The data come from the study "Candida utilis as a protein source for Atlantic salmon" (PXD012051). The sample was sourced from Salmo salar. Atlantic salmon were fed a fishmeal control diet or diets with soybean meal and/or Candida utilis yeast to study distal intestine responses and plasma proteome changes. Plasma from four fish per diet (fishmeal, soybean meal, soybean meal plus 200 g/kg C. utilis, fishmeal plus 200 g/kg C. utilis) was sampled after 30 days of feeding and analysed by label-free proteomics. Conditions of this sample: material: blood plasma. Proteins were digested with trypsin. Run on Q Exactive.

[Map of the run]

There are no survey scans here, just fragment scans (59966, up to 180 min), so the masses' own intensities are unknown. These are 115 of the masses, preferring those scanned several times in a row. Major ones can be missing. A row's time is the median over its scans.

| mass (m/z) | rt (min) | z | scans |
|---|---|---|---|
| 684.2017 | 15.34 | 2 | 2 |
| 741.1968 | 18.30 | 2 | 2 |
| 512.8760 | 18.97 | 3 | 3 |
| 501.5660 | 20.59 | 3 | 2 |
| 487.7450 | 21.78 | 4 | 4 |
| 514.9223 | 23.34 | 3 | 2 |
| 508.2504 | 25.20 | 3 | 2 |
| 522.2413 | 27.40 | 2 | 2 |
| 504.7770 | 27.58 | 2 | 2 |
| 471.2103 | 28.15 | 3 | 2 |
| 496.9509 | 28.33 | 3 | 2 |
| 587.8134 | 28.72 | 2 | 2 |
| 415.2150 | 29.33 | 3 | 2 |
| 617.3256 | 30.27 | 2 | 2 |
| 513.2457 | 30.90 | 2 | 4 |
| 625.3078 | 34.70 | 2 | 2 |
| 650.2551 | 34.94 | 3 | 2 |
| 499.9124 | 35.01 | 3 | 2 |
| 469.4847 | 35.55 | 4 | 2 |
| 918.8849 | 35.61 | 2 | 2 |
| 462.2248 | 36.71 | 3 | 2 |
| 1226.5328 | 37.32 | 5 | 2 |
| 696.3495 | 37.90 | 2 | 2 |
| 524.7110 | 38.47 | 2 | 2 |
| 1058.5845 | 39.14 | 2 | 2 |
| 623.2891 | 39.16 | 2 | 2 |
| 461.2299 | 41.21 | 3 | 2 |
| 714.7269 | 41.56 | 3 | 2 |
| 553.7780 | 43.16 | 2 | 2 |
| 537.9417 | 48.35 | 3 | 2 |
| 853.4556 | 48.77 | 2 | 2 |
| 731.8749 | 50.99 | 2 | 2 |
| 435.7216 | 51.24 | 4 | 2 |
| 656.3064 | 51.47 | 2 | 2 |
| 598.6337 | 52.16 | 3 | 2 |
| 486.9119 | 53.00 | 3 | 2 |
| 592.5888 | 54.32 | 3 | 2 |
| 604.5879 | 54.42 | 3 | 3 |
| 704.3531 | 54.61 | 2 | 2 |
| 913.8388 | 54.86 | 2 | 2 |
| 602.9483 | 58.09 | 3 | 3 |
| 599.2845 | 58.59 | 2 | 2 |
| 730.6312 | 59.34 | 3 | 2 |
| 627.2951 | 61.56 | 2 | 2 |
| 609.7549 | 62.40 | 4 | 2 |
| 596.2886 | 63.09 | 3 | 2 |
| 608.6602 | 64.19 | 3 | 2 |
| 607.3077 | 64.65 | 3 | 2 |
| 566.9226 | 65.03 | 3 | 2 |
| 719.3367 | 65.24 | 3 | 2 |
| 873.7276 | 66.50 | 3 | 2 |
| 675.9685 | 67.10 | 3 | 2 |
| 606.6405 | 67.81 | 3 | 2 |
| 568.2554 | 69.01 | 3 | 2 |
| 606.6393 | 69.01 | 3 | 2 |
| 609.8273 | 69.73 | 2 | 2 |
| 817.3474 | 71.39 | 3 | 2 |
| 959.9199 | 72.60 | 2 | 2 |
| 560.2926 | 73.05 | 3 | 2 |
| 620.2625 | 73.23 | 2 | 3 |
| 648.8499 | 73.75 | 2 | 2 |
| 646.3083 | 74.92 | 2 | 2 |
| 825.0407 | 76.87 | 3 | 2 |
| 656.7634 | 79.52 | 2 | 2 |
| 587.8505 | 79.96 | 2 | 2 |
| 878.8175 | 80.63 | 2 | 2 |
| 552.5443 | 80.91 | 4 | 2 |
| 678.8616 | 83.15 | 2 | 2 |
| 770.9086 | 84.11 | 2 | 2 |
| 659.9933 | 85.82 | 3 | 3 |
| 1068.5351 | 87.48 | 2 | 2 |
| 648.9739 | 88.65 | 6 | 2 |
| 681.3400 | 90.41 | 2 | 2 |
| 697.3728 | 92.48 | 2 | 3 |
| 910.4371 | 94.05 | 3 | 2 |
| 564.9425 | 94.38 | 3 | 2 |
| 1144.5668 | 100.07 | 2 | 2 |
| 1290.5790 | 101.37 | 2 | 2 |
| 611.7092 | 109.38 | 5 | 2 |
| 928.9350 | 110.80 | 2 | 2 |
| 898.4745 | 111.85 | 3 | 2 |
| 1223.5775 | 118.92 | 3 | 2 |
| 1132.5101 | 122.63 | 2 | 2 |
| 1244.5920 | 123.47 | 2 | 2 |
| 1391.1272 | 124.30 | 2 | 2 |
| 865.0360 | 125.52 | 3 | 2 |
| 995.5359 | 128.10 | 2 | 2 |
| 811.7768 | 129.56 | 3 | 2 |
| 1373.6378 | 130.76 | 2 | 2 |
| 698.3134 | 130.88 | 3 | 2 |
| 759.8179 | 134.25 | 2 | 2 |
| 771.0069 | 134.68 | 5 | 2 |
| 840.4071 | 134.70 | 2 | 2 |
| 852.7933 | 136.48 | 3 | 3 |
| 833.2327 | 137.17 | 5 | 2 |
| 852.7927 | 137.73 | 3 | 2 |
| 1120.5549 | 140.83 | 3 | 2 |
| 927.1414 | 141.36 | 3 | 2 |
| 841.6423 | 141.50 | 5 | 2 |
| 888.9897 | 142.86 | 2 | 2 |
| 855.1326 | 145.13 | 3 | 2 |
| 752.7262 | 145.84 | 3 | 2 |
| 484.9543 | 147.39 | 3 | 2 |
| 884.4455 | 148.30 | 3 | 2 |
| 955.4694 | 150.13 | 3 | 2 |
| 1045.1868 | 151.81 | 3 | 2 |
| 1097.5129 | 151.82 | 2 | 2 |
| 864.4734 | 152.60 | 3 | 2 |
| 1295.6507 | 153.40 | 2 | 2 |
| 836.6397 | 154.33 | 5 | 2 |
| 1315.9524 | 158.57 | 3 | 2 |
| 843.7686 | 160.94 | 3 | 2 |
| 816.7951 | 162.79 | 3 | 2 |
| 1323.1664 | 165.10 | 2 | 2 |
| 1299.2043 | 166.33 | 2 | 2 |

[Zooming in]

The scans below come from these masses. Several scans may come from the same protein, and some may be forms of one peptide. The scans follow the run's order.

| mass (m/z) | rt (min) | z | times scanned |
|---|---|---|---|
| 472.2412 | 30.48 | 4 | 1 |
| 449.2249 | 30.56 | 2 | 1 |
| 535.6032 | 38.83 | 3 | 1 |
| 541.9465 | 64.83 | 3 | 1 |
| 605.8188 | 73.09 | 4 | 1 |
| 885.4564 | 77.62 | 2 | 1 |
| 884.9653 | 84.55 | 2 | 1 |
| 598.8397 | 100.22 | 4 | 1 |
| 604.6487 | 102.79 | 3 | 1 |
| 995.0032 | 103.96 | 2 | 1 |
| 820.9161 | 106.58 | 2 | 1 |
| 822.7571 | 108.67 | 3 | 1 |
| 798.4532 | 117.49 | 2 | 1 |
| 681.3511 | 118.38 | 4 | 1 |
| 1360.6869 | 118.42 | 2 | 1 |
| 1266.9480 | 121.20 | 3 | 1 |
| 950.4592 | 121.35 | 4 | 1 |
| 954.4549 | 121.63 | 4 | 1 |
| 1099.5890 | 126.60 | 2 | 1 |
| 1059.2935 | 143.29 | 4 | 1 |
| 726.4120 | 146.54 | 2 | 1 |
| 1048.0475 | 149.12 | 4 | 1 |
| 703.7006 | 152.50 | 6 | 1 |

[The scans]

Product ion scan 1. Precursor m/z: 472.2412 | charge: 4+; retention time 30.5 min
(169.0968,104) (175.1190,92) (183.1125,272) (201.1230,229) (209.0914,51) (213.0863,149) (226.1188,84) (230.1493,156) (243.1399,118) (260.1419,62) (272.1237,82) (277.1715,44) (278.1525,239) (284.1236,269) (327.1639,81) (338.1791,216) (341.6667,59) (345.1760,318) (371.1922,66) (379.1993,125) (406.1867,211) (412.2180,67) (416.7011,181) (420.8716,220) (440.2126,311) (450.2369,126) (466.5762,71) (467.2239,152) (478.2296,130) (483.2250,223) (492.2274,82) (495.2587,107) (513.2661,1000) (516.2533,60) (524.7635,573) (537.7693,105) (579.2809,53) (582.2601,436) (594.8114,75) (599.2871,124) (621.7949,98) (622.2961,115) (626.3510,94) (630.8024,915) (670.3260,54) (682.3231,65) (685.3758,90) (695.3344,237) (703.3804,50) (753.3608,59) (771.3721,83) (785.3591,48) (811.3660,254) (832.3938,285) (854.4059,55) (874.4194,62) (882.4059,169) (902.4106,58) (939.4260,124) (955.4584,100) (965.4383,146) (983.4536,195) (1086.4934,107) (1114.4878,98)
Identified fragments: y2 +MK 278.1525 | y3 +T 379.1993 | y4 +A 450.2369 | y5 +E 579.2809 | y9++ 524.7635 | y11++ +PD 630.8024 | y11+++ 420.8716 | b2 +TK 230.1493 | b3 +D 345.1760 | b5 +PA 513.2661 | b6 +I 626.3510 | y2-H2O 260.1419 | y9-NH3++ 516.2533 | y11-H2O++ 621.7949 | b3-H2O 327.1639 | b5-H2O 495.2587 | int. PA 169.0968 | int. DP 213.0863 | int. AEA 272.1237 | int. DPA 284.1236 | int. KDPA 412.2180 | int. IPDN 440.2126 | int. PDNRQA 682.3231 | y11-H2O++ 13C 622.2961
First choice: TKDPAIPDNRQAEATMK (0.99)
Source protein: Complement C3 (LOC106595495, A0A1S3QRL5)

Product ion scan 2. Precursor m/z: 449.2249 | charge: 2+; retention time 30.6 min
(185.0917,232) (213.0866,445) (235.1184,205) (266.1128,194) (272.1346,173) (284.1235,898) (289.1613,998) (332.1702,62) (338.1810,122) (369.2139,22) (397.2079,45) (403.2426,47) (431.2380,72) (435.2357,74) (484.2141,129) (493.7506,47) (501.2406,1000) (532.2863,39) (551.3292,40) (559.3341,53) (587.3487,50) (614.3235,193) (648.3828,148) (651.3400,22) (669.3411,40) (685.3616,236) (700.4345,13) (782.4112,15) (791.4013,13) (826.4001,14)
Identified fragments: y2 +NR 289.1613 | y4 +PD 501.2406 | y5 +I 614.3235 | y6 +A 685.3616 | y7 +P 782.4112 | b2 +DP 213.0866 | b3 +A 284.1235 | b4 +I 397.2079 | y2-NH3 272.1346 | y4-NH3 484.2141 | b3-H2O 266.1128 | a2 185.0917 | a4 369.2139
First choice: DPAIPDNR (0.99)
Source protein: Complement C3 (LOC106595495, A0A1S3QRL5)
Likely interfering peptide: HSLPPHPTHVLGEGHPPHVKA [z=5] - b3 338.1810 | b4 435.2357 | b5 532.2863 | y5 551.3292 | y6 648.3828 | b6 669.3411

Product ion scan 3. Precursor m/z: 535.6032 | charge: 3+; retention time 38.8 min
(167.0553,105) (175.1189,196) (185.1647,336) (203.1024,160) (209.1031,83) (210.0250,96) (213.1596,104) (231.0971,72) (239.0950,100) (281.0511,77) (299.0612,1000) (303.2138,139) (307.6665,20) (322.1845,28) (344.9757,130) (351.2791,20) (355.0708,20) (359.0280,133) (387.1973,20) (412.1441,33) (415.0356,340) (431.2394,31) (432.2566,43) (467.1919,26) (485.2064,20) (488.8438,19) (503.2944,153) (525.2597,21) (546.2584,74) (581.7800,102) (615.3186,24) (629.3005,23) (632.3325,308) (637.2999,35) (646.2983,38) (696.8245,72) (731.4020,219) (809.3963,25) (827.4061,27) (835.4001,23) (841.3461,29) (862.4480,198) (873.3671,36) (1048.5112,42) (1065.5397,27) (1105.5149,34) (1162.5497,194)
Identified fragments: y1 +R 175.1189 | y2 +K 303.2138 | y3 +E 432.2566 | y4 +A 503.2944 | y5 +E 632.3325 | y6 +V 731.4020 | y7 +M 862.4480 | y9 +GE 1048.5112 | y11 +GG 1162.5497 | y11++ 581.7800 | y12++ +E 646.2983 | y13++ +T 696.8245 | b2 +VL 213.1596 | y5-H2O++ 307.6665 | y12-H2O++ 637.2999 | a2 185.1647 | int. TE-CO 203.1024 | int. TE 231.0971
First choice: VLTEGGGEMVEAEKR (0.99)
Source protein: Complement C3 (LOC106595495, A0A1S3QRL5)

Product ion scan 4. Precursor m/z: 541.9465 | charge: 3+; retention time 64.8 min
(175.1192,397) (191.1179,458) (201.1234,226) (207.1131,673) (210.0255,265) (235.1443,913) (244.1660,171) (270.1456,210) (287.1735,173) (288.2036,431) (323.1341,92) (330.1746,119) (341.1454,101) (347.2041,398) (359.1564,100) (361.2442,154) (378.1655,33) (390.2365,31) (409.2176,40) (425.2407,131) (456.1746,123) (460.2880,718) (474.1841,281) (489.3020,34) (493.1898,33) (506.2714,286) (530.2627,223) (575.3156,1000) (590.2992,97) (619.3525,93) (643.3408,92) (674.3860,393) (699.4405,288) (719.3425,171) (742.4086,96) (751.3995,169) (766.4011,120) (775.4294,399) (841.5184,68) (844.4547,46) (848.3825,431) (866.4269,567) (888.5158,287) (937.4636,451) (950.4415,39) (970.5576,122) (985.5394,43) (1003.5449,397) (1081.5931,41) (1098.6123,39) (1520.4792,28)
Identified fragments: y1 +R 175.1192 | y3 +TA 347.2041 | y4 +I 460.2880 | y5 +D 575.3156 | y6 +V 674.3860 | y7 +T 775.4294 | y8 +L 888.5158 | y9 +D 1003.5449 | b3 +YVD 378.1655 | b4 +D 493.1898 | b8 950.4415 | y3-NH3 330.1746 | y9-H2O 985.5394 | a2 235.1443 | int. TV 201.1234 | int. DDK 359.1564 | int. DDKD 474.1841
First choice: YVDDKDLTVDITAR (0.99)
Source protein: Complement C3 (LOC106595495, A0A1S3QRL5)

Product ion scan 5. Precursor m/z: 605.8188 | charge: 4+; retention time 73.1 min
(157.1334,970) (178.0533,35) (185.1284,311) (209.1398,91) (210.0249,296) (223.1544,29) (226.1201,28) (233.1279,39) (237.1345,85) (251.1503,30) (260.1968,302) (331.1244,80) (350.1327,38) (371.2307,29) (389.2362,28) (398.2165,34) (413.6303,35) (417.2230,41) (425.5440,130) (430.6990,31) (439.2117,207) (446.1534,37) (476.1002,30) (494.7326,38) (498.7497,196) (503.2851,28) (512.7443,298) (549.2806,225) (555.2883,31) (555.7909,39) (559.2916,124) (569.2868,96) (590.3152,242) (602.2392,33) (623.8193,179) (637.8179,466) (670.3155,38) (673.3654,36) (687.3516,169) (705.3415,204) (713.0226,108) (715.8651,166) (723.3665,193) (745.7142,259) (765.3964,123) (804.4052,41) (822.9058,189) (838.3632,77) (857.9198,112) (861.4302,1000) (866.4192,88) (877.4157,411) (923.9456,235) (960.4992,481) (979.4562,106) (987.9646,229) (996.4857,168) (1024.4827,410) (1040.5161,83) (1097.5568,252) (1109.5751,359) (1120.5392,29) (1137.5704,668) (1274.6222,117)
Identified fragments: y2 +LK 260.1968 | y3 +E 389.2362 | y4 +N 503.2851 | y5 +S 590.3152 | y6 +D 705.3415 | y7 +V 804.4052 | y8 +G 861.4302 | y9 +V 960.4992 | y10 +H 1097.5568 | y10++ 549.2806 | y19+++ 713.0226 | b2 +AL 185.1284 | y3-H2O 371.2307 | a2 157.1334 | int. SNE 331.1244 | int. FLH 398.2165 | int. PYR 417.2230 | int. DSNE 446.1534
First choice: ALPYRTSTGNFLHVGVDSNELK picked at isotope +2 (0.95)
Source protein: Complement C3 (LOC106595495, A0A1S3QRL5)

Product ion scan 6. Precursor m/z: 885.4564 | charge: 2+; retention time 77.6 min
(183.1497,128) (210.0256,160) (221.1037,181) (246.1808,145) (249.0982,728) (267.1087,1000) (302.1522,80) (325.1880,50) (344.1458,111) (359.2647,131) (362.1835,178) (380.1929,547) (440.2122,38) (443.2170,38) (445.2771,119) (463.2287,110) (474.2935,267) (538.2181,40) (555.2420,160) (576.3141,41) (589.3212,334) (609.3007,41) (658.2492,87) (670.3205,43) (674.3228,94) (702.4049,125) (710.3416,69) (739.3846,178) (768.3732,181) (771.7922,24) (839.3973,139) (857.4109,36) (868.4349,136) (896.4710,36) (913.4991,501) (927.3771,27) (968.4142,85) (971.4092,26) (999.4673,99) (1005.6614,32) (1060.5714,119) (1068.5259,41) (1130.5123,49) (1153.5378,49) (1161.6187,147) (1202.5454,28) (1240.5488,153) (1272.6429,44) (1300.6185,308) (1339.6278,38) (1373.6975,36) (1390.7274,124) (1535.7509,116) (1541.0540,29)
Identified fragments: y2 +VK 246.1808 | y3 +L 359.2647 | y4 +D 474.2935 | y5 +N[+0.9840] 589.3212 | y6 +I 702.4049 | y8 +PN 913.4991 | y9 +F 1060.5714 | y10 +T 1161.6187 | y12 +TQ 1390.7274 | b2 +EH 267.1087 | b3 +I 380.1929 | b5 +TQ 609.3007 | b6 +T 710.3416 | b7 +F 857.4109 | b9 +PN 1068.5259 | y8-NH3 896.4710 | y11-NH3 1272.6429 | y12-NH3 1373.6975 | b2-H2O 249.0982 | b3-H2O 362.1835 | b4-H2O 463.2287 | b7-H2O 839.3973 | int. PNI 325.1880 | int. IN[+0.9840]D 344.1458 | int. PNIN[+0.9840] 440.2122 | int. N[+0.9840]DLV 443.2170 | int. PNIN[+0.9840]D 555.2420
First choice: EHITQTFPNIN[+0.9840]DLVK (0.99)
Source protein: Complement C3 (LOC106595495, A0A1S3QRL5)

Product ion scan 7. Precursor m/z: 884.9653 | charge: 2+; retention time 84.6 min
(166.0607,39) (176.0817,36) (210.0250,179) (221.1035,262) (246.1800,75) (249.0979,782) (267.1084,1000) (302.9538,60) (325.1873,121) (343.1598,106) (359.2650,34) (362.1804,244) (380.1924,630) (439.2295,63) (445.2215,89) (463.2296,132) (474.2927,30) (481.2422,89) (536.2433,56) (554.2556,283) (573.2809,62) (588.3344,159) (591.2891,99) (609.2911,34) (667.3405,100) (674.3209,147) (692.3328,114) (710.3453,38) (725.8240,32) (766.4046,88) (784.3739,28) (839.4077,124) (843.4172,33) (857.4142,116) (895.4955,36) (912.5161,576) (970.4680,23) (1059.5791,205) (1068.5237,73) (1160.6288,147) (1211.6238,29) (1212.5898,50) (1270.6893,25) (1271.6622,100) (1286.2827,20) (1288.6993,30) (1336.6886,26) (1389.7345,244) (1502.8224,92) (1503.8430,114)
Compared with scan 6, the neutral mass is about 0.98 Da lighter. The peaks in common include scan 6's b2, b3, b5, b6, b7, y2, y3 and y4. Shifted by that mass: that scan's y5 to 588.3344, y8 to 912.5161, y9 to 1059.5791, y10 to 1160.6288, y12 to 1389.7345.
Identified fragments: y2 +VK 246.1800 | y3 +L 359.2650 | y4 +D 474.2927 | y5 +N 588.3344 | y8 +PNI 912.5161 | y9 +F 1059.5791 | y10 +T 1160.6288 | y11 +Q 1288.6993 | y12 +T 1389.7345 | y13 +I 1502.8224 | b2 +EH 267.1084 | b3 +I 380.1924 | b4 +T 481.2422 | b5 +Q 609.2911 | b6 +T 710.3453 | b7 +F 857.4142 | y8-NH3 895.4955 | y11-H2O 1270.6893 | y11-NH3 1271.6622 | b2-H2O 249.0979 | b3-H2O 362.1804 | b4-H2O 463.2296 | b5-H2O 591.2891 | b6-H2O 692.3328 | b7-H2O 839.4077 | int. PNI 325.1873 | int. IND 343.1598 | int. PNIN 439.2295 | int. PNIND 554.2556 | int. PNINDL 667.3405
First choice: EHITQTFPNINDLVK (0.99)
Source protein: Complement C3 (LOC106595495, A0A1S3QRL5)

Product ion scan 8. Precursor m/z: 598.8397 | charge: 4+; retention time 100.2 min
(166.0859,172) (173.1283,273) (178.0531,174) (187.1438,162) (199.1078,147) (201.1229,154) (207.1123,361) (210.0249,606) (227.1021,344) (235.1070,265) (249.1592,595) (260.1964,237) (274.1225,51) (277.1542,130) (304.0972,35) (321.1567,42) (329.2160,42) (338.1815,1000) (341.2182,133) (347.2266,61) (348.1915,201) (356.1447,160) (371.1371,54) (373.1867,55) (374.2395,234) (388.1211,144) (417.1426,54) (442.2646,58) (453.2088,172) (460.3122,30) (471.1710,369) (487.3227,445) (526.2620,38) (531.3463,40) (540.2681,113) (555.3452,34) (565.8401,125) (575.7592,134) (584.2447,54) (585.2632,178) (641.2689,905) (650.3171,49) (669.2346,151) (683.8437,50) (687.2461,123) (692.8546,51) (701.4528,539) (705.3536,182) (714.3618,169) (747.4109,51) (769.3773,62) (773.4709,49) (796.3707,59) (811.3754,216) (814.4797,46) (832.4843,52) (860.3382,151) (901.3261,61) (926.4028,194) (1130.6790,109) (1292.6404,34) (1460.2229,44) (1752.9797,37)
Identified fragments: y3 +TVK 347.2266 | y4 +I 460.3122 | y5 +A 531.3463 | y7 +EL 773.4709 | y11 1130.6790 | y11++ 565.8401 | y3-H2O 329.2160 | b4-NH3 417.1426
First choice: DNGFAKISLNTVASAKELAITVK picked at isotope +2 (0.50) / DN[+0.9840]GFAKISLNTVASAKELAITVK picked at isotope +1 (0.10)
Source protein: Complement C3 (LOC106595495, A0A1S3QRL5), if the peptide is right

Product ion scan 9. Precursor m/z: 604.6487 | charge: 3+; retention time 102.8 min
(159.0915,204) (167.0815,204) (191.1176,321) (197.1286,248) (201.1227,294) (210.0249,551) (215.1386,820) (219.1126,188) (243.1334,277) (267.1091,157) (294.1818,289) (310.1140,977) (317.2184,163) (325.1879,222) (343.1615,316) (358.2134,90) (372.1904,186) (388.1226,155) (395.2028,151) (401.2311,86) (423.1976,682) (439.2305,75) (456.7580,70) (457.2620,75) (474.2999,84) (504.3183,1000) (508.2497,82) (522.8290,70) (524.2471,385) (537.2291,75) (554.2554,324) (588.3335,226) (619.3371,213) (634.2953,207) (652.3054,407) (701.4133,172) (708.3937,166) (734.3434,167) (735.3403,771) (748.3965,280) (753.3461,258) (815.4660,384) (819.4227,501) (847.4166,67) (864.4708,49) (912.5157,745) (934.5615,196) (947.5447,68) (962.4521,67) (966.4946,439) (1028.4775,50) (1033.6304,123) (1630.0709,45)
Compared with scan 7, this peptide measures about 43.01 Da heavier. Recurring here: scan 7's y4, y5 and y8. Moved by the same mass: scan 7's b2 to 310.1140, b3 to 423.1976, b4 to 524.2471, b5 to 652.3054, b6 to 753.3461.
Identified fragments: y4 474.2999 | y5 +N 588.3335 | y6 +I 701.4133 | y7 +N 815.4660 | y8 +P 912.5157 | y8++ 456.7580 | b2 +[+43.0058]-EH 310.1140 | b3 +I 423.1976 | b4 +T 524.2471 | b5 +Q 652.3054 | b6 +T 753.3461 | y4-NH3 457.2620 | b5-H2O 634.2953 | b6-H2O 735.3403 | a3 395.2028 | int. PNI 325.1879 | int. IND 343.1615 | int. PNIN 439.2305 | int. PNIND 554.2554
First choice: [+43.0058]-EHITQTFPNINDLVK (0.90)
Source protein: Complement C3 (LOC106595495, A0A1S3QRL5)

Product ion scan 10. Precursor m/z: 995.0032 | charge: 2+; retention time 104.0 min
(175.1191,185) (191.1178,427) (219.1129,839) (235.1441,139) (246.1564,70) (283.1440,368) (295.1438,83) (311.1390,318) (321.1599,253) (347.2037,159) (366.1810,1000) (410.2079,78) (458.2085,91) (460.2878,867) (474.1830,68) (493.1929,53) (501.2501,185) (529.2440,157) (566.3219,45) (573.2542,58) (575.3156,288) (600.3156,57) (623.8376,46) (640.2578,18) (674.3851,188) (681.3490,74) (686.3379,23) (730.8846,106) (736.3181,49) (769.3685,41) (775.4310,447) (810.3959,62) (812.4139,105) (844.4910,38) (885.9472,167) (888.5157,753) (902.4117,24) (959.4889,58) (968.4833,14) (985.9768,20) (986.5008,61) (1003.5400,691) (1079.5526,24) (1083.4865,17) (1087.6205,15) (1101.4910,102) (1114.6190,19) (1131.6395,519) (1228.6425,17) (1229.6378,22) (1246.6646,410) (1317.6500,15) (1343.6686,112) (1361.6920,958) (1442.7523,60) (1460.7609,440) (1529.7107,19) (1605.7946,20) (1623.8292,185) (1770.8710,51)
Compared with scan 4, this peptide measures about 365.17 Da heavier. Shared peaks include that scan's y1, y3, y4, y5, y6, y7, y8 and y9.
Identified fragments: y1 +R 175.1191 | y2 +A 246.1564 | y3 +T 347.2037 | y4 +I 460.2878 | y5 +D 575.3156 | y6 +V 674.3851 | y7 +T 775.4310 | y8 +L 888.5157 | y9 +D 1003.5400 | y10 +K 1131.6395 | y10++ 566.3219 | y11 +D 1246.6646 | y11++ 623.8376 | y12 +D 1361.6920 | y12++ 681.3490 | y13 +V 1460.7609 | y13++ 730.8846 | y14 +Y 1623.8292 | y14++ 812.4139 | y15++ +F 885.9472 | y16++ +F 959.4889 | b2 +AF 219.1129 | b3 +F 366.1810 | b4 +Y 529.2440 | b9 1101.4910 | b13 1529.7107 | y10-NH3 1114.6190 | y11-NH3 1229.6378 | y13-H2O 1442.7523 | b9-H2O 1083.4865 | a2 191.1178 | a4 501.2501 | int. FY-CO 283.1440 | int. FF 295.1438 | int. FY 311.1390 | int. FYV 410.2079 | int. FFY 458.2085 | int. DDKD 474.1830 | int. YVDD 493.1929
First choice: AFFYVDDKDLTVDITAR (0.99)
Source protein: Complement C3 (LOC106595495, A0A1S3QRL5)

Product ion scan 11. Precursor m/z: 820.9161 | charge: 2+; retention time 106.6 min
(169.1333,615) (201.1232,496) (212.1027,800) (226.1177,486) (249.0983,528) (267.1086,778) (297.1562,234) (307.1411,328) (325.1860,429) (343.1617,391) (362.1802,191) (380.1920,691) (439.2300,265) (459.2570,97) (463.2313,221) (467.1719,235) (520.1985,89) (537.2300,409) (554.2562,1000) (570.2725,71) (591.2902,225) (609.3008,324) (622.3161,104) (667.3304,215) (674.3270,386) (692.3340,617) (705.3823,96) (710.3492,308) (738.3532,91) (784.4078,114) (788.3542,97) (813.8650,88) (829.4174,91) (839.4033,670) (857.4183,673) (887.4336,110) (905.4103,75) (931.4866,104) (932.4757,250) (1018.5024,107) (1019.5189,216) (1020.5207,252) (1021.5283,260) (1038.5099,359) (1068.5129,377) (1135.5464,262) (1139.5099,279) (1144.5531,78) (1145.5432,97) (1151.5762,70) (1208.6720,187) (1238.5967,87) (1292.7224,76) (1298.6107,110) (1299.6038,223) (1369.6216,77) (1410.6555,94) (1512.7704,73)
Compared with scan 7, this peptide measures about 128.10 Da lighter. The peaks in common include that scan's b2, b3, b5, b6 and b7. Moved by the same mass: that scan's y8 to 784.4078 (y7 here), y9 to 931.4866 (y8 here).
Identified fragments: y7 784.4078 | y8 +F 931.4866 | b2 +EH 267.1086 | b3 +I 380.1920 | b5 +TQ 609.3008 | b6 +T 710.3492 | b7 +F 857.4183 | b9 +PN 1068.5129 | b10++ +I 591.2902 | b12 +ND 1410.6555 | b2-H2O 249.0983 | b3-H2O 362.1802 | b4-H2O 463.2313 | b6-H2O 692.3340 | b7-H2O 839.4033 | a7 829.4174 | int. PNI 325.1860 | int. IND 343.1617 | int. PNIN 439.2300 | int. PNIND 554.2562
First choice: EHITQTFPNINDLV (0.99)
Source protein: Complement C3 (LOC106595495, A0A1S3QRL5)

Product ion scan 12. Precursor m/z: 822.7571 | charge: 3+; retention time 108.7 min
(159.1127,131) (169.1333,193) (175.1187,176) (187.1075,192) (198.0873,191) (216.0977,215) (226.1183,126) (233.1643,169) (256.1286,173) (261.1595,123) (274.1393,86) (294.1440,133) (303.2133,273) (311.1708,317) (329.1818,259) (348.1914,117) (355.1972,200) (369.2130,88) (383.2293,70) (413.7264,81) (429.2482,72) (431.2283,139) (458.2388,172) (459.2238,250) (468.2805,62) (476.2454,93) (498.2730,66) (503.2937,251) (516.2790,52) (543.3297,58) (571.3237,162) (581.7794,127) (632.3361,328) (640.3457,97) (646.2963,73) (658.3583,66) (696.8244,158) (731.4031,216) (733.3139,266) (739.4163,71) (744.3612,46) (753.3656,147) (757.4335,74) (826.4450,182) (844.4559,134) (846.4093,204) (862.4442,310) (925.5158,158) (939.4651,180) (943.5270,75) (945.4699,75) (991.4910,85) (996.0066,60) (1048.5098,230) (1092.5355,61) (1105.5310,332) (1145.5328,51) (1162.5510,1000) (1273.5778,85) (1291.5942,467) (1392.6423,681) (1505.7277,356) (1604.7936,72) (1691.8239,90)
Compared with scan 3, this peptide measures about 861.46 Da heavier. Shared peaks include that scan's y5, y6, y7, y9, y11, y11++, y12++ and y13++.
Identified fragments: y1 +R 175.1187 | y2 +K 303.2133 | y4 +AE 503.2937 | y5 +E 632.3361 | y6 +V 731.4031 | y7 +M 862.4442 | y8 +E 991.4910 | y9 +G 1048.5098 | y10 +G 1105.5310 | y11 +G 1162.5510 | y11++ 581.7794 | y12 +E 1291.5942 | y12++ 646.2963 | y13 +T 1392.6423 | y13++ 696.8244 | y14 +L 1505.7277 | y14++ 753.3656 | y16 +SV 1691.8239 | y16++ 846.4093 | y18++ +SV 939.4651 | y19++ +I 996.0066 | b2 +QS 216.0977 | b3 +I 329.1818 | b4 +F 476.2454 | y11-NH3 1145.5328 | y12-H2O 1273.5778 | y14-H2O++ 744.3612 | b2-H2O 198.0873 | b3-H2O 311.1708 | b4-H2O 458.2388 | b4-NH3 459.2238 | b5-H2O 571.3237 | b6-H2O 658.3583 | b8-H2O 844.4559 | b9-H2O 943.5270 | int. SV-CO 159.1127 | int. SV 187.1075 | int. IF-CO 233.1643 | int. SVS-H2O 256.1286 | int. IF 261.1595 | int. SVS 274.1393 | int. SIF 348.1914
First choice: QSIFISVSVLTEGGGEMVEAEKR (0.99)
Source protein: Complement C3 (LOC106595495, A0A1S3QRL5)

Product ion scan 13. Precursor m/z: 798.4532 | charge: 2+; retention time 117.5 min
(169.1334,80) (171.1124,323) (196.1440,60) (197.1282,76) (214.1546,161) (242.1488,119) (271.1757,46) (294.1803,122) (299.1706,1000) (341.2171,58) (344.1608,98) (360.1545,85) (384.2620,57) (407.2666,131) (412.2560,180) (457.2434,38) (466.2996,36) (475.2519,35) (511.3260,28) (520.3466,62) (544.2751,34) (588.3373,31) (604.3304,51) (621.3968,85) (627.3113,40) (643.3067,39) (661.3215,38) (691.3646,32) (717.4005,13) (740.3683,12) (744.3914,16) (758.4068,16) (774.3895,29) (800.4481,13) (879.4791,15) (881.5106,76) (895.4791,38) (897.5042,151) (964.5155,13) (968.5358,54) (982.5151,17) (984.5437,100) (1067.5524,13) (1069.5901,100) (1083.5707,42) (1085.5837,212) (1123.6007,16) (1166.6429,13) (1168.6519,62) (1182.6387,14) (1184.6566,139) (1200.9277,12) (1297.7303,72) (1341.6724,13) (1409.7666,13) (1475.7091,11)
Identified fragments: y2 +FK 294.1803 | y3 +L 407.2666 | y4 +I 520.3466 | y5 +T 621.3968 | y7 +P[+15.9949]Y 897.5042 | y8 +S 984.5437 | y9 +T 1085.5837 | y10 +V 1184.6566 | y11 +I 1297.7303 | b2 +GI 171.1124 | b3 +Q 299.1706 | b4 +I 412.2560 | b5 +V 511.3260 | y10-H2O 1166.6429 | a3 271.1757 | a4 384.2620 | int. IQ-CO 214.1546 | int. IQ 242.1488 | int. QIV 341.2171 | int. P[+15.9949]YTIL 604.3304
First choice: GIQIVTSP[+15.9949]YTILFK (0.65)
Source protein: Complement C3 (LOC106595495, A0A1S3QRL5), if the peptide is right

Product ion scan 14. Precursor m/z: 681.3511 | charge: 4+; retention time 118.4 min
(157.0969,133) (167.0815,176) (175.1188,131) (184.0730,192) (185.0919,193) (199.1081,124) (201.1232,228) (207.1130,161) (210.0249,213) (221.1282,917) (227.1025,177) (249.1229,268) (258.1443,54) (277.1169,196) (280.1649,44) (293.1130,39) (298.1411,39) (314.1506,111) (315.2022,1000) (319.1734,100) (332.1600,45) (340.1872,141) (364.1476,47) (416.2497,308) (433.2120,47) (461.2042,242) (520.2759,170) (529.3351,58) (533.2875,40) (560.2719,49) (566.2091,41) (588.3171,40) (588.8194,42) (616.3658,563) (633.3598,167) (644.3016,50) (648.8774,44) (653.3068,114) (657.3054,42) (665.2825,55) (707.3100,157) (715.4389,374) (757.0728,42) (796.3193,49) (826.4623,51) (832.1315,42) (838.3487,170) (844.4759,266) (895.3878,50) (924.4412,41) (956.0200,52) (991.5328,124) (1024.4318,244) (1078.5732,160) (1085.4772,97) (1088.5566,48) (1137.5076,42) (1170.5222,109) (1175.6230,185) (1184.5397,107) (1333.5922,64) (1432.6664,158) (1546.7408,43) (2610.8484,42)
Identified fragments: y3 +PAK 315.2022 | y4 +T 416.2497 | y5 +L 529.3351 | y6 +S 616.3658 | y7 +V 715.4389 | y8 +E 844.4759 | y9 +F 991.5328 | y10 +S 1078.5732 | y11 +P 1175.6230 | y11++ 588.3171 | b2 +TF 249.1229 | b10 1170.5222 | b11 +Y 1333.5922 | b12 +V 1432.6664 | y2-NH3 201.1232 | y8-H2O 826.4623 | b7-H2O 796.3193 | b8-H2O 895.3878 | a2 221.1282 | int. PS-CO 157.0969 | int. PS-H2O 167.0815 | int. PS 185.0919 | int. TP 199.1081 | int. KE 258.1443 | int. FE 277.1169 | int. EY 293.1130 | int. PSF-H2O 314.1506 | int. PSF 332.1600 | int. SFE 364.1476 | int. PSFE 461.2042 | int. VKEY 520.2759 | int. PSFEV 560.2719 | y11++ 13C 588.8194
First choice: TFSSDFEVKEYVLPSFEVSLTPAK picked at isotope +2 (0.99)
Source protein: Complement C3 (LOC106595495, A0A1S3QRL5)

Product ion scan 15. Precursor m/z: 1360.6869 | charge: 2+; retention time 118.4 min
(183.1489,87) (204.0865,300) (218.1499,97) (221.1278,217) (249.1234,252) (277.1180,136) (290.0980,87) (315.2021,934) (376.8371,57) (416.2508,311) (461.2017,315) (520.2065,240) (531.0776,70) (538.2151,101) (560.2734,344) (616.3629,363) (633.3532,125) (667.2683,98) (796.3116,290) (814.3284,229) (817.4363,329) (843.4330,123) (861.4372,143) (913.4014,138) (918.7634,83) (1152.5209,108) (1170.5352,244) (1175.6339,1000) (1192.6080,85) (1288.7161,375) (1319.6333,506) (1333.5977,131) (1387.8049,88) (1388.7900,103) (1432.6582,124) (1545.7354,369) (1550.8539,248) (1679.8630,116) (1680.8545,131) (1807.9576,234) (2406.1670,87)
Identified fragments: y2 +AK 218.1499 | y3 +P 315.2021 | y4 +T 416.2508 | y6 +SL 616.3629 | y11 1175.6339 | y12 +L 1288.7161 | y13 +V 1387.8049 | y14 +Y 1550.8539 | y15 +E 1679.8630 | y16 +K 1807.9576 | b2 +TF 249.1234 | b5 +SSD 538.2151 | b7 +FE 814.3284 | b8 +V 913.4014 | b10 +KE 1170.5352 | b11 +Y 1333.5977 | b12 +V 1432.6582 | b13 +L 1545.7354 | b21 2406.1670 | b5-H2O 520.2065 | b6-H2O 667.2683 | b7-H2O 796.3116 | b10-H2O 1152.5209 | a2 221.1278 | int. FE 277.1180 | int. SSD 290.0980 | int. PSFE 461.2017 | int. PSFEV 560.2734 | y15 13C 1680.8545
First choice: TFSSDFEVKEYVLPSFEVSLTPAK (0.99)
Source protein: Complement C3 (LOC106595495, A0A1S3QRL5)

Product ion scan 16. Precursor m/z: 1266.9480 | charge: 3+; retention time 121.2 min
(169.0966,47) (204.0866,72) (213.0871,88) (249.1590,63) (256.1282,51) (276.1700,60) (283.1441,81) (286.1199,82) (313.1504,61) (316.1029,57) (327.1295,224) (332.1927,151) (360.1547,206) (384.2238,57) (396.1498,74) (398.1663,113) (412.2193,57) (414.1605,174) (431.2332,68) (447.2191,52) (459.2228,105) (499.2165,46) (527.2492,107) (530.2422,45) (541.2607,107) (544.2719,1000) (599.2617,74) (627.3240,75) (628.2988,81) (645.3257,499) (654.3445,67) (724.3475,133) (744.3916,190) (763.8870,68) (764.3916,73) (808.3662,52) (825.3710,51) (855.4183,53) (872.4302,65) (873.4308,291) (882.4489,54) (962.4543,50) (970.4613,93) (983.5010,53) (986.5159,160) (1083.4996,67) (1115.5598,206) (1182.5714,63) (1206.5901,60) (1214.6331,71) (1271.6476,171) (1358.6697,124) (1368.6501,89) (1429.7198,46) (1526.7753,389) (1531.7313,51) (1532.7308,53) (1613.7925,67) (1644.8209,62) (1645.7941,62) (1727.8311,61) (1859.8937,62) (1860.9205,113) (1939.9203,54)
Identified fragments: y3 +NAK 332.1927 | y4 +D 447.2191 | y5 +P 544.2719 | y6 +T 645.3257 | y7 +V 744.3916 | y8 +E 873.4308 | y9 +I 986.5159 | y10 +E 1115.5598 | y11 +V 1214.6331 | y12 +G 1271.6476 | y13 +S 1358.6697 | y14 +A 1429.7198 | y15 +P 1526.7753 | y15++ 763.8870 | y16 +S 1613.7925 | y17 +N 1727.8311 | y19 +PD 1939.9203 | y19++ 970.4613 | b6 724.3475 | b9 +PFD 1083.4996 | b10 +V 1182.5714 | b12 +SV 1368.6501 | b13 +Y 1531.7313 | b14 +I 1644.8209 | b16 +TN 1859.8937 | y5-NH3 527.2492 | y6-NH3 628.2988 | y8-H2O 855.4183 | y12-H2O++ 627.3240 | a2 283.1441 | int. PA 169.0966 | int. PD 213.0871 | int. SPA 256.1282 | int. FK 276.1700 | int. PGM 286.1199 | int. TNP 313.1504 | int. NPD 327.1295 | int. PFD 360.1547 | int. PDNA 398.1663 | int. PASGV 412.2193 | int. PDNS 414.1605 | int. PFDV 459.2228 | int. PGMPF 530.2422 | int. PASGVE 541.2607 | y15++ 13C 764.3916 | b13 13C 1532.7308
First choice: YFKPGMPFDVSVYITNPDNSPASGVEIEVTPDNAK (0.99)
Source protein: Complement C3 (LOC106595495, A0A1S3QRL5)

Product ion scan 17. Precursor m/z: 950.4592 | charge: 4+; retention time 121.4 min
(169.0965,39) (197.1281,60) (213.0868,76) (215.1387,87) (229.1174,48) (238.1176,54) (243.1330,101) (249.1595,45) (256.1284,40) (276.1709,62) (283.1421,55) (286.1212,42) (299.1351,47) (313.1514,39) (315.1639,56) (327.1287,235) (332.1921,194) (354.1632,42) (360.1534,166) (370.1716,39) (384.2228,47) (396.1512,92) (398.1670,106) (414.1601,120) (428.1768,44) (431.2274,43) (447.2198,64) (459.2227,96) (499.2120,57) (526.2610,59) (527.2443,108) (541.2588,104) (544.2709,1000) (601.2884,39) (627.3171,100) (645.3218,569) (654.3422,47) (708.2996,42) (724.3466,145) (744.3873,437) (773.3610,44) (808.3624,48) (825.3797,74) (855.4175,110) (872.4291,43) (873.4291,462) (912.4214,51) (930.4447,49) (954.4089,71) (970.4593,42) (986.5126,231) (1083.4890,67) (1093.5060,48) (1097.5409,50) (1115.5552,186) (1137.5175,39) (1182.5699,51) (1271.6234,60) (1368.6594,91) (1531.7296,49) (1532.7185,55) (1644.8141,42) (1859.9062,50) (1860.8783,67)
The same neutral mass as scan 16, in a different charge state and at about the same time. Recurring here: that scan's y5, y6, y7, y8, y9, y10, y12 and y19++.
Identified fragments: y3 +NAK 332.1921 | y4 +D 447.2198 | y5 +P 544.2709 | y6 +T 645.3218 | y7 +V 744.3873 | y8 +E 873.4291 | y9 +I 986.5126 | y10 +E 1115.5552 | y12 +GV 1271.6234 | y19++ 970.4593 | b6 724.3466 | b9 +PFD 1083.4890 | b10 +V 1182.5699 | b12 +SV 1368.6594 | b13 +Y 1531.7296 | b14 +I 1644.8141 | b16 +TN 1859.9062 | b16++ 930.4447 | b19++ +PDN 1093.5060 | y3-NH3 315.1639 | y5-H2O 526.2610 | y5-NH3 527.2443 | y6-H2O 627.3171 | y8-H2O 855.4175 | y10-H2O 1097.5409 | b6-NH3++ 354.1632 | a2 283.1421 | int. PA 169.0965 | int. IT-H2O 197.1281 | int. PD 213.0868 | int. IT 215.1387 | int. VE 229.1174 | int. SPA-H2O 238.1176 | int. EI 243.1330 | int. SPA 256.1284 | int. FK 276.1709 | int. PGM 286.1212 | int. NSP 299.1351 | int. TNP 313.1514 | int. NPD 327.1287 | int. PFD 360.1534 | int. NSPA 370.1716 | int. PDNA 398.1670 | int. PDNS 414.1601 | int. TNPD 428.1768 | int. PFDV 459.2227 | int. PASGVE 541.2588
First choice: YFKPGMPFDVSVYITNPDNSPASGVEIEVTPDNAK (0.99)
Source protein: Complement C3 (LOC106595495, A0A1S3QRL5)

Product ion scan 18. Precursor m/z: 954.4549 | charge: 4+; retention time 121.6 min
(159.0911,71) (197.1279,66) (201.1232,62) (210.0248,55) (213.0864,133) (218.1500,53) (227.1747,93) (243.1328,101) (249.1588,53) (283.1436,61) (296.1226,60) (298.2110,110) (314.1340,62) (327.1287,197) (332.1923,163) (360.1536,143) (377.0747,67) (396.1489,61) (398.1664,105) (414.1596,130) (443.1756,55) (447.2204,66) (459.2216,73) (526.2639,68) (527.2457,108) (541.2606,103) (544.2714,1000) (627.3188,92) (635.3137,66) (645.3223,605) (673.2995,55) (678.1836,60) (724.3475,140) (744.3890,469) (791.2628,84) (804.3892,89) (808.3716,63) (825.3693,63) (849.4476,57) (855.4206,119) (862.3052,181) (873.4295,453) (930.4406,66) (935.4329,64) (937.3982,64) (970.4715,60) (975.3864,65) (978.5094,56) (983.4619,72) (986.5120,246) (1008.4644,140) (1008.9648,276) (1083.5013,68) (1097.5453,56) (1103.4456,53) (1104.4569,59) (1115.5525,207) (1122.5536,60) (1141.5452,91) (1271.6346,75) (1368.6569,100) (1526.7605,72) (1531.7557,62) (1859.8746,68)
Relative to scan 16, the neutral mass is about 15.97 Da heavier. Shared peaks include scan 16's y5, y6, y7, y8, y9, y10, y12 and y15.
Identified fragments: y2 +AK 218.1500 | y3 +N 332.1923 | y4 +D 447.2204 | y5 +P 544.2714 | y6 +T 645.3223 | y7 +V 744.3890 | y8 +E 873.4295 | y9 +I 986.5120 | y10 +E 1115.5525 | y12 +GV 1271.6346 | y15 +PAS 1526.7605 | b6 724.3475 | b9 +PFD 1083.5013 | b11++ +VS 635.3137 | b12 +V 1368.6569 | b13 +Y 1531.7557 | b16 +ITN 1859.8746 | b16++ 930.4406 | y2-NH3 201.1232 | y5-H2O 526.2639 | y5-NH3 527.2457 | y6-H2O 627.3188 | y8-H2O 855.4206 | y10-H2O 1097.5453 | b7-NH3 804.3892 | a2 283.1436 | int. PD 213.0864 | int. EI 243.1328 | int. TPD-H2O 296.1226 | int. TPD 314.1340 | int. PDN 327.1287 | int. PFD 360.1536 | int. PDNA 398.1664 | int. DNSP 414.1596 | int. PFDV 459.2216 | int. PASGVE 541.2606
First choice: YFKPGMPFDVSVYITNP[+15.9949]DNSPASGVEIEVTPDNAK (0.50) / YFKPGM[+15.9949]PFDVSVYITNPDNSPASGVEIEVTPDNAK (0.30) / YFKPGMPFDVSVYITNPDNSP[+15.9949]ASGVEIEVTPDNAK (0.10)
Source protein: Complement C3 (LOC106595495, A0A1S3QRL5)

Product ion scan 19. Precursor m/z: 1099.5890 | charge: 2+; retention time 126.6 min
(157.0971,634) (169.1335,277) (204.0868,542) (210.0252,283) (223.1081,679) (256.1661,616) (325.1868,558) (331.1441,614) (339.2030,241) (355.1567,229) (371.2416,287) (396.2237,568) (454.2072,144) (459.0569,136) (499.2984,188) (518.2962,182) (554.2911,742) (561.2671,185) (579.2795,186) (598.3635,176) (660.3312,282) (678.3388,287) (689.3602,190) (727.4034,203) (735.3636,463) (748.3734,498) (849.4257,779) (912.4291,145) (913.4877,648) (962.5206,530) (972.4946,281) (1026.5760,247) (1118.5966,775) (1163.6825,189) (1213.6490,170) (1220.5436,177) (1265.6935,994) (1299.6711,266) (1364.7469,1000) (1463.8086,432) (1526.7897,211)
Identified fragments: y4 518.2962 | y6 +TE 748.3734 | y7 +T 849.4257 | y8 +I 962.5206 | y10 +GV 1118.5966 | y11 +F 1265.6935 | y12 +V 1364.7469 | y13 +V 1463.8086 | b1 +[+43.0058]-I 157.0971 | b2 +V 256.1661 | b7 735.3636 | b3-H2O 339.2030 | b4-H2O 396.2237 | b6-H2O 554.2911
First choice: [+43.0058]-IVTGTGYVVFGVITTENEKK (0.90)
Source protein: Complement C3 (LOC106595495, A0A1S3QRL5)

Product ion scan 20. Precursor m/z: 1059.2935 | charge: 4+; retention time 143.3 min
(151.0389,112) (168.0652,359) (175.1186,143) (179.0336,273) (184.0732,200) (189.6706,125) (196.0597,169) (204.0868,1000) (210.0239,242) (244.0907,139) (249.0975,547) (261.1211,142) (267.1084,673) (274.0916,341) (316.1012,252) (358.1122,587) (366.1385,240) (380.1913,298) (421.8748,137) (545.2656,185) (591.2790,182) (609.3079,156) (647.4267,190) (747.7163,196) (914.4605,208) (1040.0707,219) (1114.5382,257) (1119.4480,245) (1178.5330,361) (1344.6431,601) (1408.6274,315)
Identified fragments: y1 +R 175.1186 | y11 1178.5330 | y13 +TE 1408.6274 | b2 +EH 267.1084 | b3 +I 380.1913 | b5 +TQ 609.3079 | y11-CH4SO 1114.5382 | y13-CH4SO 1344.6431 | b2-H2O 249.0975 | b5-H2O 591.2790 | int. EGG 244.0907
First choice: EHITQTFPNINDLVKQSIFISVSVLTEGGGEM[+15.9949]VEAEKR picked at isotope +2 (0.35) / EHITQTFPNIN[+0.9840]DLVKQSIFISVSVLTEGGGEM[+15.9949]VEAEKR picked at isotope +1 (0.10) / EHITQTFPN[+0.9840]INDLVKQSIFISVSVLTEGGGEM[+15.9949]VEAEKR picked at isotope +1 (0.10)
Source protein: Complement C3 (LOC106595495, A0A1S3QRL5), if the peptide is right

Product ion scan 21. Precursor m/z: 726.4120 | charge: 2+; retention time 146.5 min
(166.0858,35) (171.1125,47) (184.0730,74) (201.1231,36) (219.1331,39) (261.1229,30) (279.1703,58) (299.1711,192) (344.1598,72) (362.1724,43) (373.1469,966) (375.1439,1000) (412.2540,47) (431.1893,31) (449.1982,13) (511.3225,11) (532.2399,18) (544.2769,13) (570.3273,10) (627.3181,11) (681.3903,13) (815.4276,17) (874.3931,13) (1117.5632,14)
Identified fragments: y1 +F 166.0858 | y2 +L 279.1703 | b2 +GI 171.1125 | b3 +Q 299.1711 | b4 +I 412.2540 | b5 +V 511.3225 | b7-H2O 681.3903
First choice: GIQIVTSPYTILF (0.90)
Source protein: Complement C3 (LOC106595495, A0A1S3QRL5)

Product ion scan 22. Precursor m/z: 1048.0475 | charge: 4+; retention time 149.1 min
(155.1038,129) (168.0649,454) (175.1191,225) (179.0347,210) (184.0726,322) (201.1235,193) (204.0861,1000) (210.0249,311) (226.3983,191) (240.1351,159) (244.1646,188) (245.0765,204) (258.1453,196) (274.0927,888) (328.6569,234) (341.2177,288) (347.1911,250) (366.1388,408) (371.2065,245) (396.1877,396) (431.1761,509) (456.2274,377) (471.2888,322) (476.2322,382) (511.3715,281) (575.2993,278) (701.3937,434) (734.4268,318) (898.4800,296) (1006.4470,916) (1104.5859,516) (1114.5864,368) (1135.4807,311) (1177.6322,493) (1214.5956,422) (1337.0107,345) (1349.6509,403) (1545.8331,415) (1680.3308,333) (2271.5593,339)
Identified fragments: y3 +AEK 347.1911 | y4 +E 476.2322 | y5 +V 575.2993 | y10 1006.4470 | y11 +E 1135.4807 | y13 +LT 1349.6509 | b2 +KE 258.1453 | b20++ 1177.6322 | b2-H2O 240.1351
First choice: KEHITQTFPNINDLVKQSIFISVSVLTEGGGEMVEAEK picked at isotope +1 (0.50) / KEHITQTFPNIN[+0.9840]DLVKQSIFISVSVLTEGGGEMVEAEK (0.05)
Source protein: Complement C3 (LOC106595495, A0A1S3QRL5), if the peptide is right

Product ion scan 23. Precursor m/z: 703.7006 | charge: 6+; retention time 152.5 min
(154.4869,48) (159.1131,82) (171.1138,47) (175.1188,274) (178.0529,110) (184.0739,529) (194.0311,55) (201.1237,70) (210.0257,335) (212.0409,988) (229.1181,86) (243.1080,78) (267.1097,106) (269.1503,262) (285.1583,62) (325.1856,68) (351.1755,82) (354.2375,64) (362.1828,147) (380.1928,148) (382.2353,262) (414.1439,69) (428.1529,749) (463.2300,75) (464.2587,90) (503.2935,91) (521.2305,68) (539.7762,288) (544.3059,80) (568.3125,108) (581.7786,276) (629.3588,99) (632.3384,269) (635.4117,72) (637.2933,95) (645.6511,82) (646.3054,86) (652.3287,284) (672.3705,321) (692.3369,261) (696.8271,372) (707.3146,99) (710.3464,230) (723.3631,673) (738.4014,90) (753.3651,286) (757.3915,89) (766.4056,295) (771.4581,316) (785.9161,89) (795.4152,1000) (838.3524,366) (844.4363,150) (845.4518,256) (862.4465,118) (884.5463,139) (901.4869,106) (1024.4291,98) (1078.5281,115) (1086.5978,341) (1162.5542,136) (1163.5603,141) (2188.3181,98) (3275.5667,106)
Identified fragments: y1 +R 175.1188 | y4 +AEK 503.2935 | y5 +E 632.3384 | y7 +MV 862.4465 | y11 1162.5542 | y11++ 581.7786 | y12++ +E 646.3054 | y13++ +T 696.8271 | y14++ +L 753.3651 | b2 +EH 267.1097 | b3 +I 380.1928 | b6 +TQT 710.3464 | y7-H2O 844.4363 | y12-H2O++ 637.2933 | b3-H2O 362.1828 | b4-H2O 463.2300 | b6-H2O 692.3369 | int. PNI 325.1856 | y11 13C 1163.5603
First choice: EHITQTFPNINDLVKQSIFISVSVLTEGGGEMVEAEKR picked at isotope +1 (0.80)
Source protein: Complement C3 (LOC106595495, A0A1S3QRL5), if the peptide is right

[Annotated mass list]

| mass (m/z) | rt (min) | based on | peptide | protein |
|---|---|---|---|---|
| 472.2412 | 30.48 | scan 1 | TKDPAIPDNRQAEATMK | Complement C3 (A0A1S3QRL5) |
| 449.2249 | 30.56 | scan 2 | DPAIPDNR | Complement C3 (A0A1S3QRL5) |
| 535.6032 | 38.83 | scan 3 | VLTEGGGEMVEAEKR | Complement C3 (A0A1S3QRL5) |
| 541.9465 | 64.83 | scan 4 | YVDDKDLTVDITAR | Complement C3 (A0A1S3QRL5) |
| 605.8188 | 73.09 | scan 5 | ALPYRTSTGNFLHVGVDSNELK picked at isotope +2 | Complement C3 (A0A1S3QRL5) |
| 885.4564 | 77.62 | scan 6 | EHITQTFPNIN[+0.9840]DLVK | Complement C3 (A0A1S3QRL5) |
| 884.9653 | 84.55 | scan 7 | EHITQTFPNINDLVK | Complement C3 (A0A1S3QRL5) |
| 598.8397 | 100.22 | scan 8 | DNGFAKISLNTVASAKELAITVK picked at isotope +2 (uncertain) | Complement C3 (A0A1S3QRL5), if the peptide is right |
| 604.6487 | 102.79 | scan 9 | [+43.0058]-EHITQTFPNINDLVK | Complement C3 (A0A1S3QRL5) |
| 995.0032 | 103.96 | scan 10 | AFFYVDDKDLTVDITAR | Complement C3 (A0A1S3QRL5) |
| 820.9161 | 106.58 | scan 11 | EHITQTFPNINDLV | Complement C3 (A0A1S3QRL5) |
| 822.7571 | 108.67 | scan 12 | QSIFISVSVLTEGGGEMVEAEKR | Complement C3 (A0A1S3QRL5) |
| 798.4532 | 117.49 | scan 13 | GIQIVTSP[+15.9949]YTILFK (uncertain) | Complement C3 (A0A1S3QRL5), if the peptide is right |
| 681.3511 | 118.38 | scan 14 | TFSSDFEVKEYVLPSFEVSLTPAK picked at isotope +2 | Complement C3 (A0A1S3QRL5) |
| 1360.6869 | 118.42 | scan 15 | TFSSDFEVKEYVLPSFEVSLTPAK | Complement C3 (A0A1S3QRL5) |
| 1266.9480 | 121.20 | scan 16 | YFKPGMPFDVSVYITNPDNSPASGVEIEVTPDNAK | Complement C3 (A0A1S3QRL5) |
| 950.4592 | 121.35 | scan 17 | YFKPGMPFDVSVYITNPDNSPASGVEIEVTPDNAK | Complement C3 (A0A1S3QRL5) |
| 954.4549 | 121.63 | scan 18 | YFKPGMPFDVSVYITNP[+15.9949]DNSPASGVEIEVTPDNAK (site uncertain) | Complement C3 (A0A1S3QRL5) |
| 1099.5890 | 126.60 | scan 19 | [+43.0058]-IVTGTGYVVFGVITTENEKK | Complement C3 (A0A1S3QRL5) |
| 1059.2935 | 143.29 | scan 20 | EHITQTFPNINDLVKQSIFISVSVLTEGGGEM[+15.9949]VEAEKR picked at isotope +2 (only a guess) | Complement C3 (A0A1S3QRL5), if the peptide is right |
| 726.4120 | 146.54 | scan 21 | GIQIVTSPYTILF | Complement C3 (A0A1S3QRL5) |
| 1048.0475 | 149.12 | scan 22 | KEHITQTFPNINDLVKQSIFISVSVLTEGGGEMVEAEK picked at isotope +1 (only a guess) | Complement C3 (A0A1S3QRL5), if the peptide is right |
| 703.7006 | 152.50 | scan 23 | EHITQTFPNINDLVKQSIFISVSVLTEGGGEMVEAEKR picked at isotope +1 (uncertain) | Complement C3 (A0A1S3QRL5), if the peptide is right |

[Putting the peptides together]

- Scans 1, 2, 3, 4, 5, 6, 7, 9, 10, 11, 12, 14, 15, 16, 17, 18, 19 and 21: 13 peptides of Complement C3 (LOC106595495, A0A1S3QRL5). These scans cover residues 232-272, 278-297, 320-370, 376-410 and 438-476 of its 1664 residues. Scans 8, 13, 20, 22 and 23 may belong here too.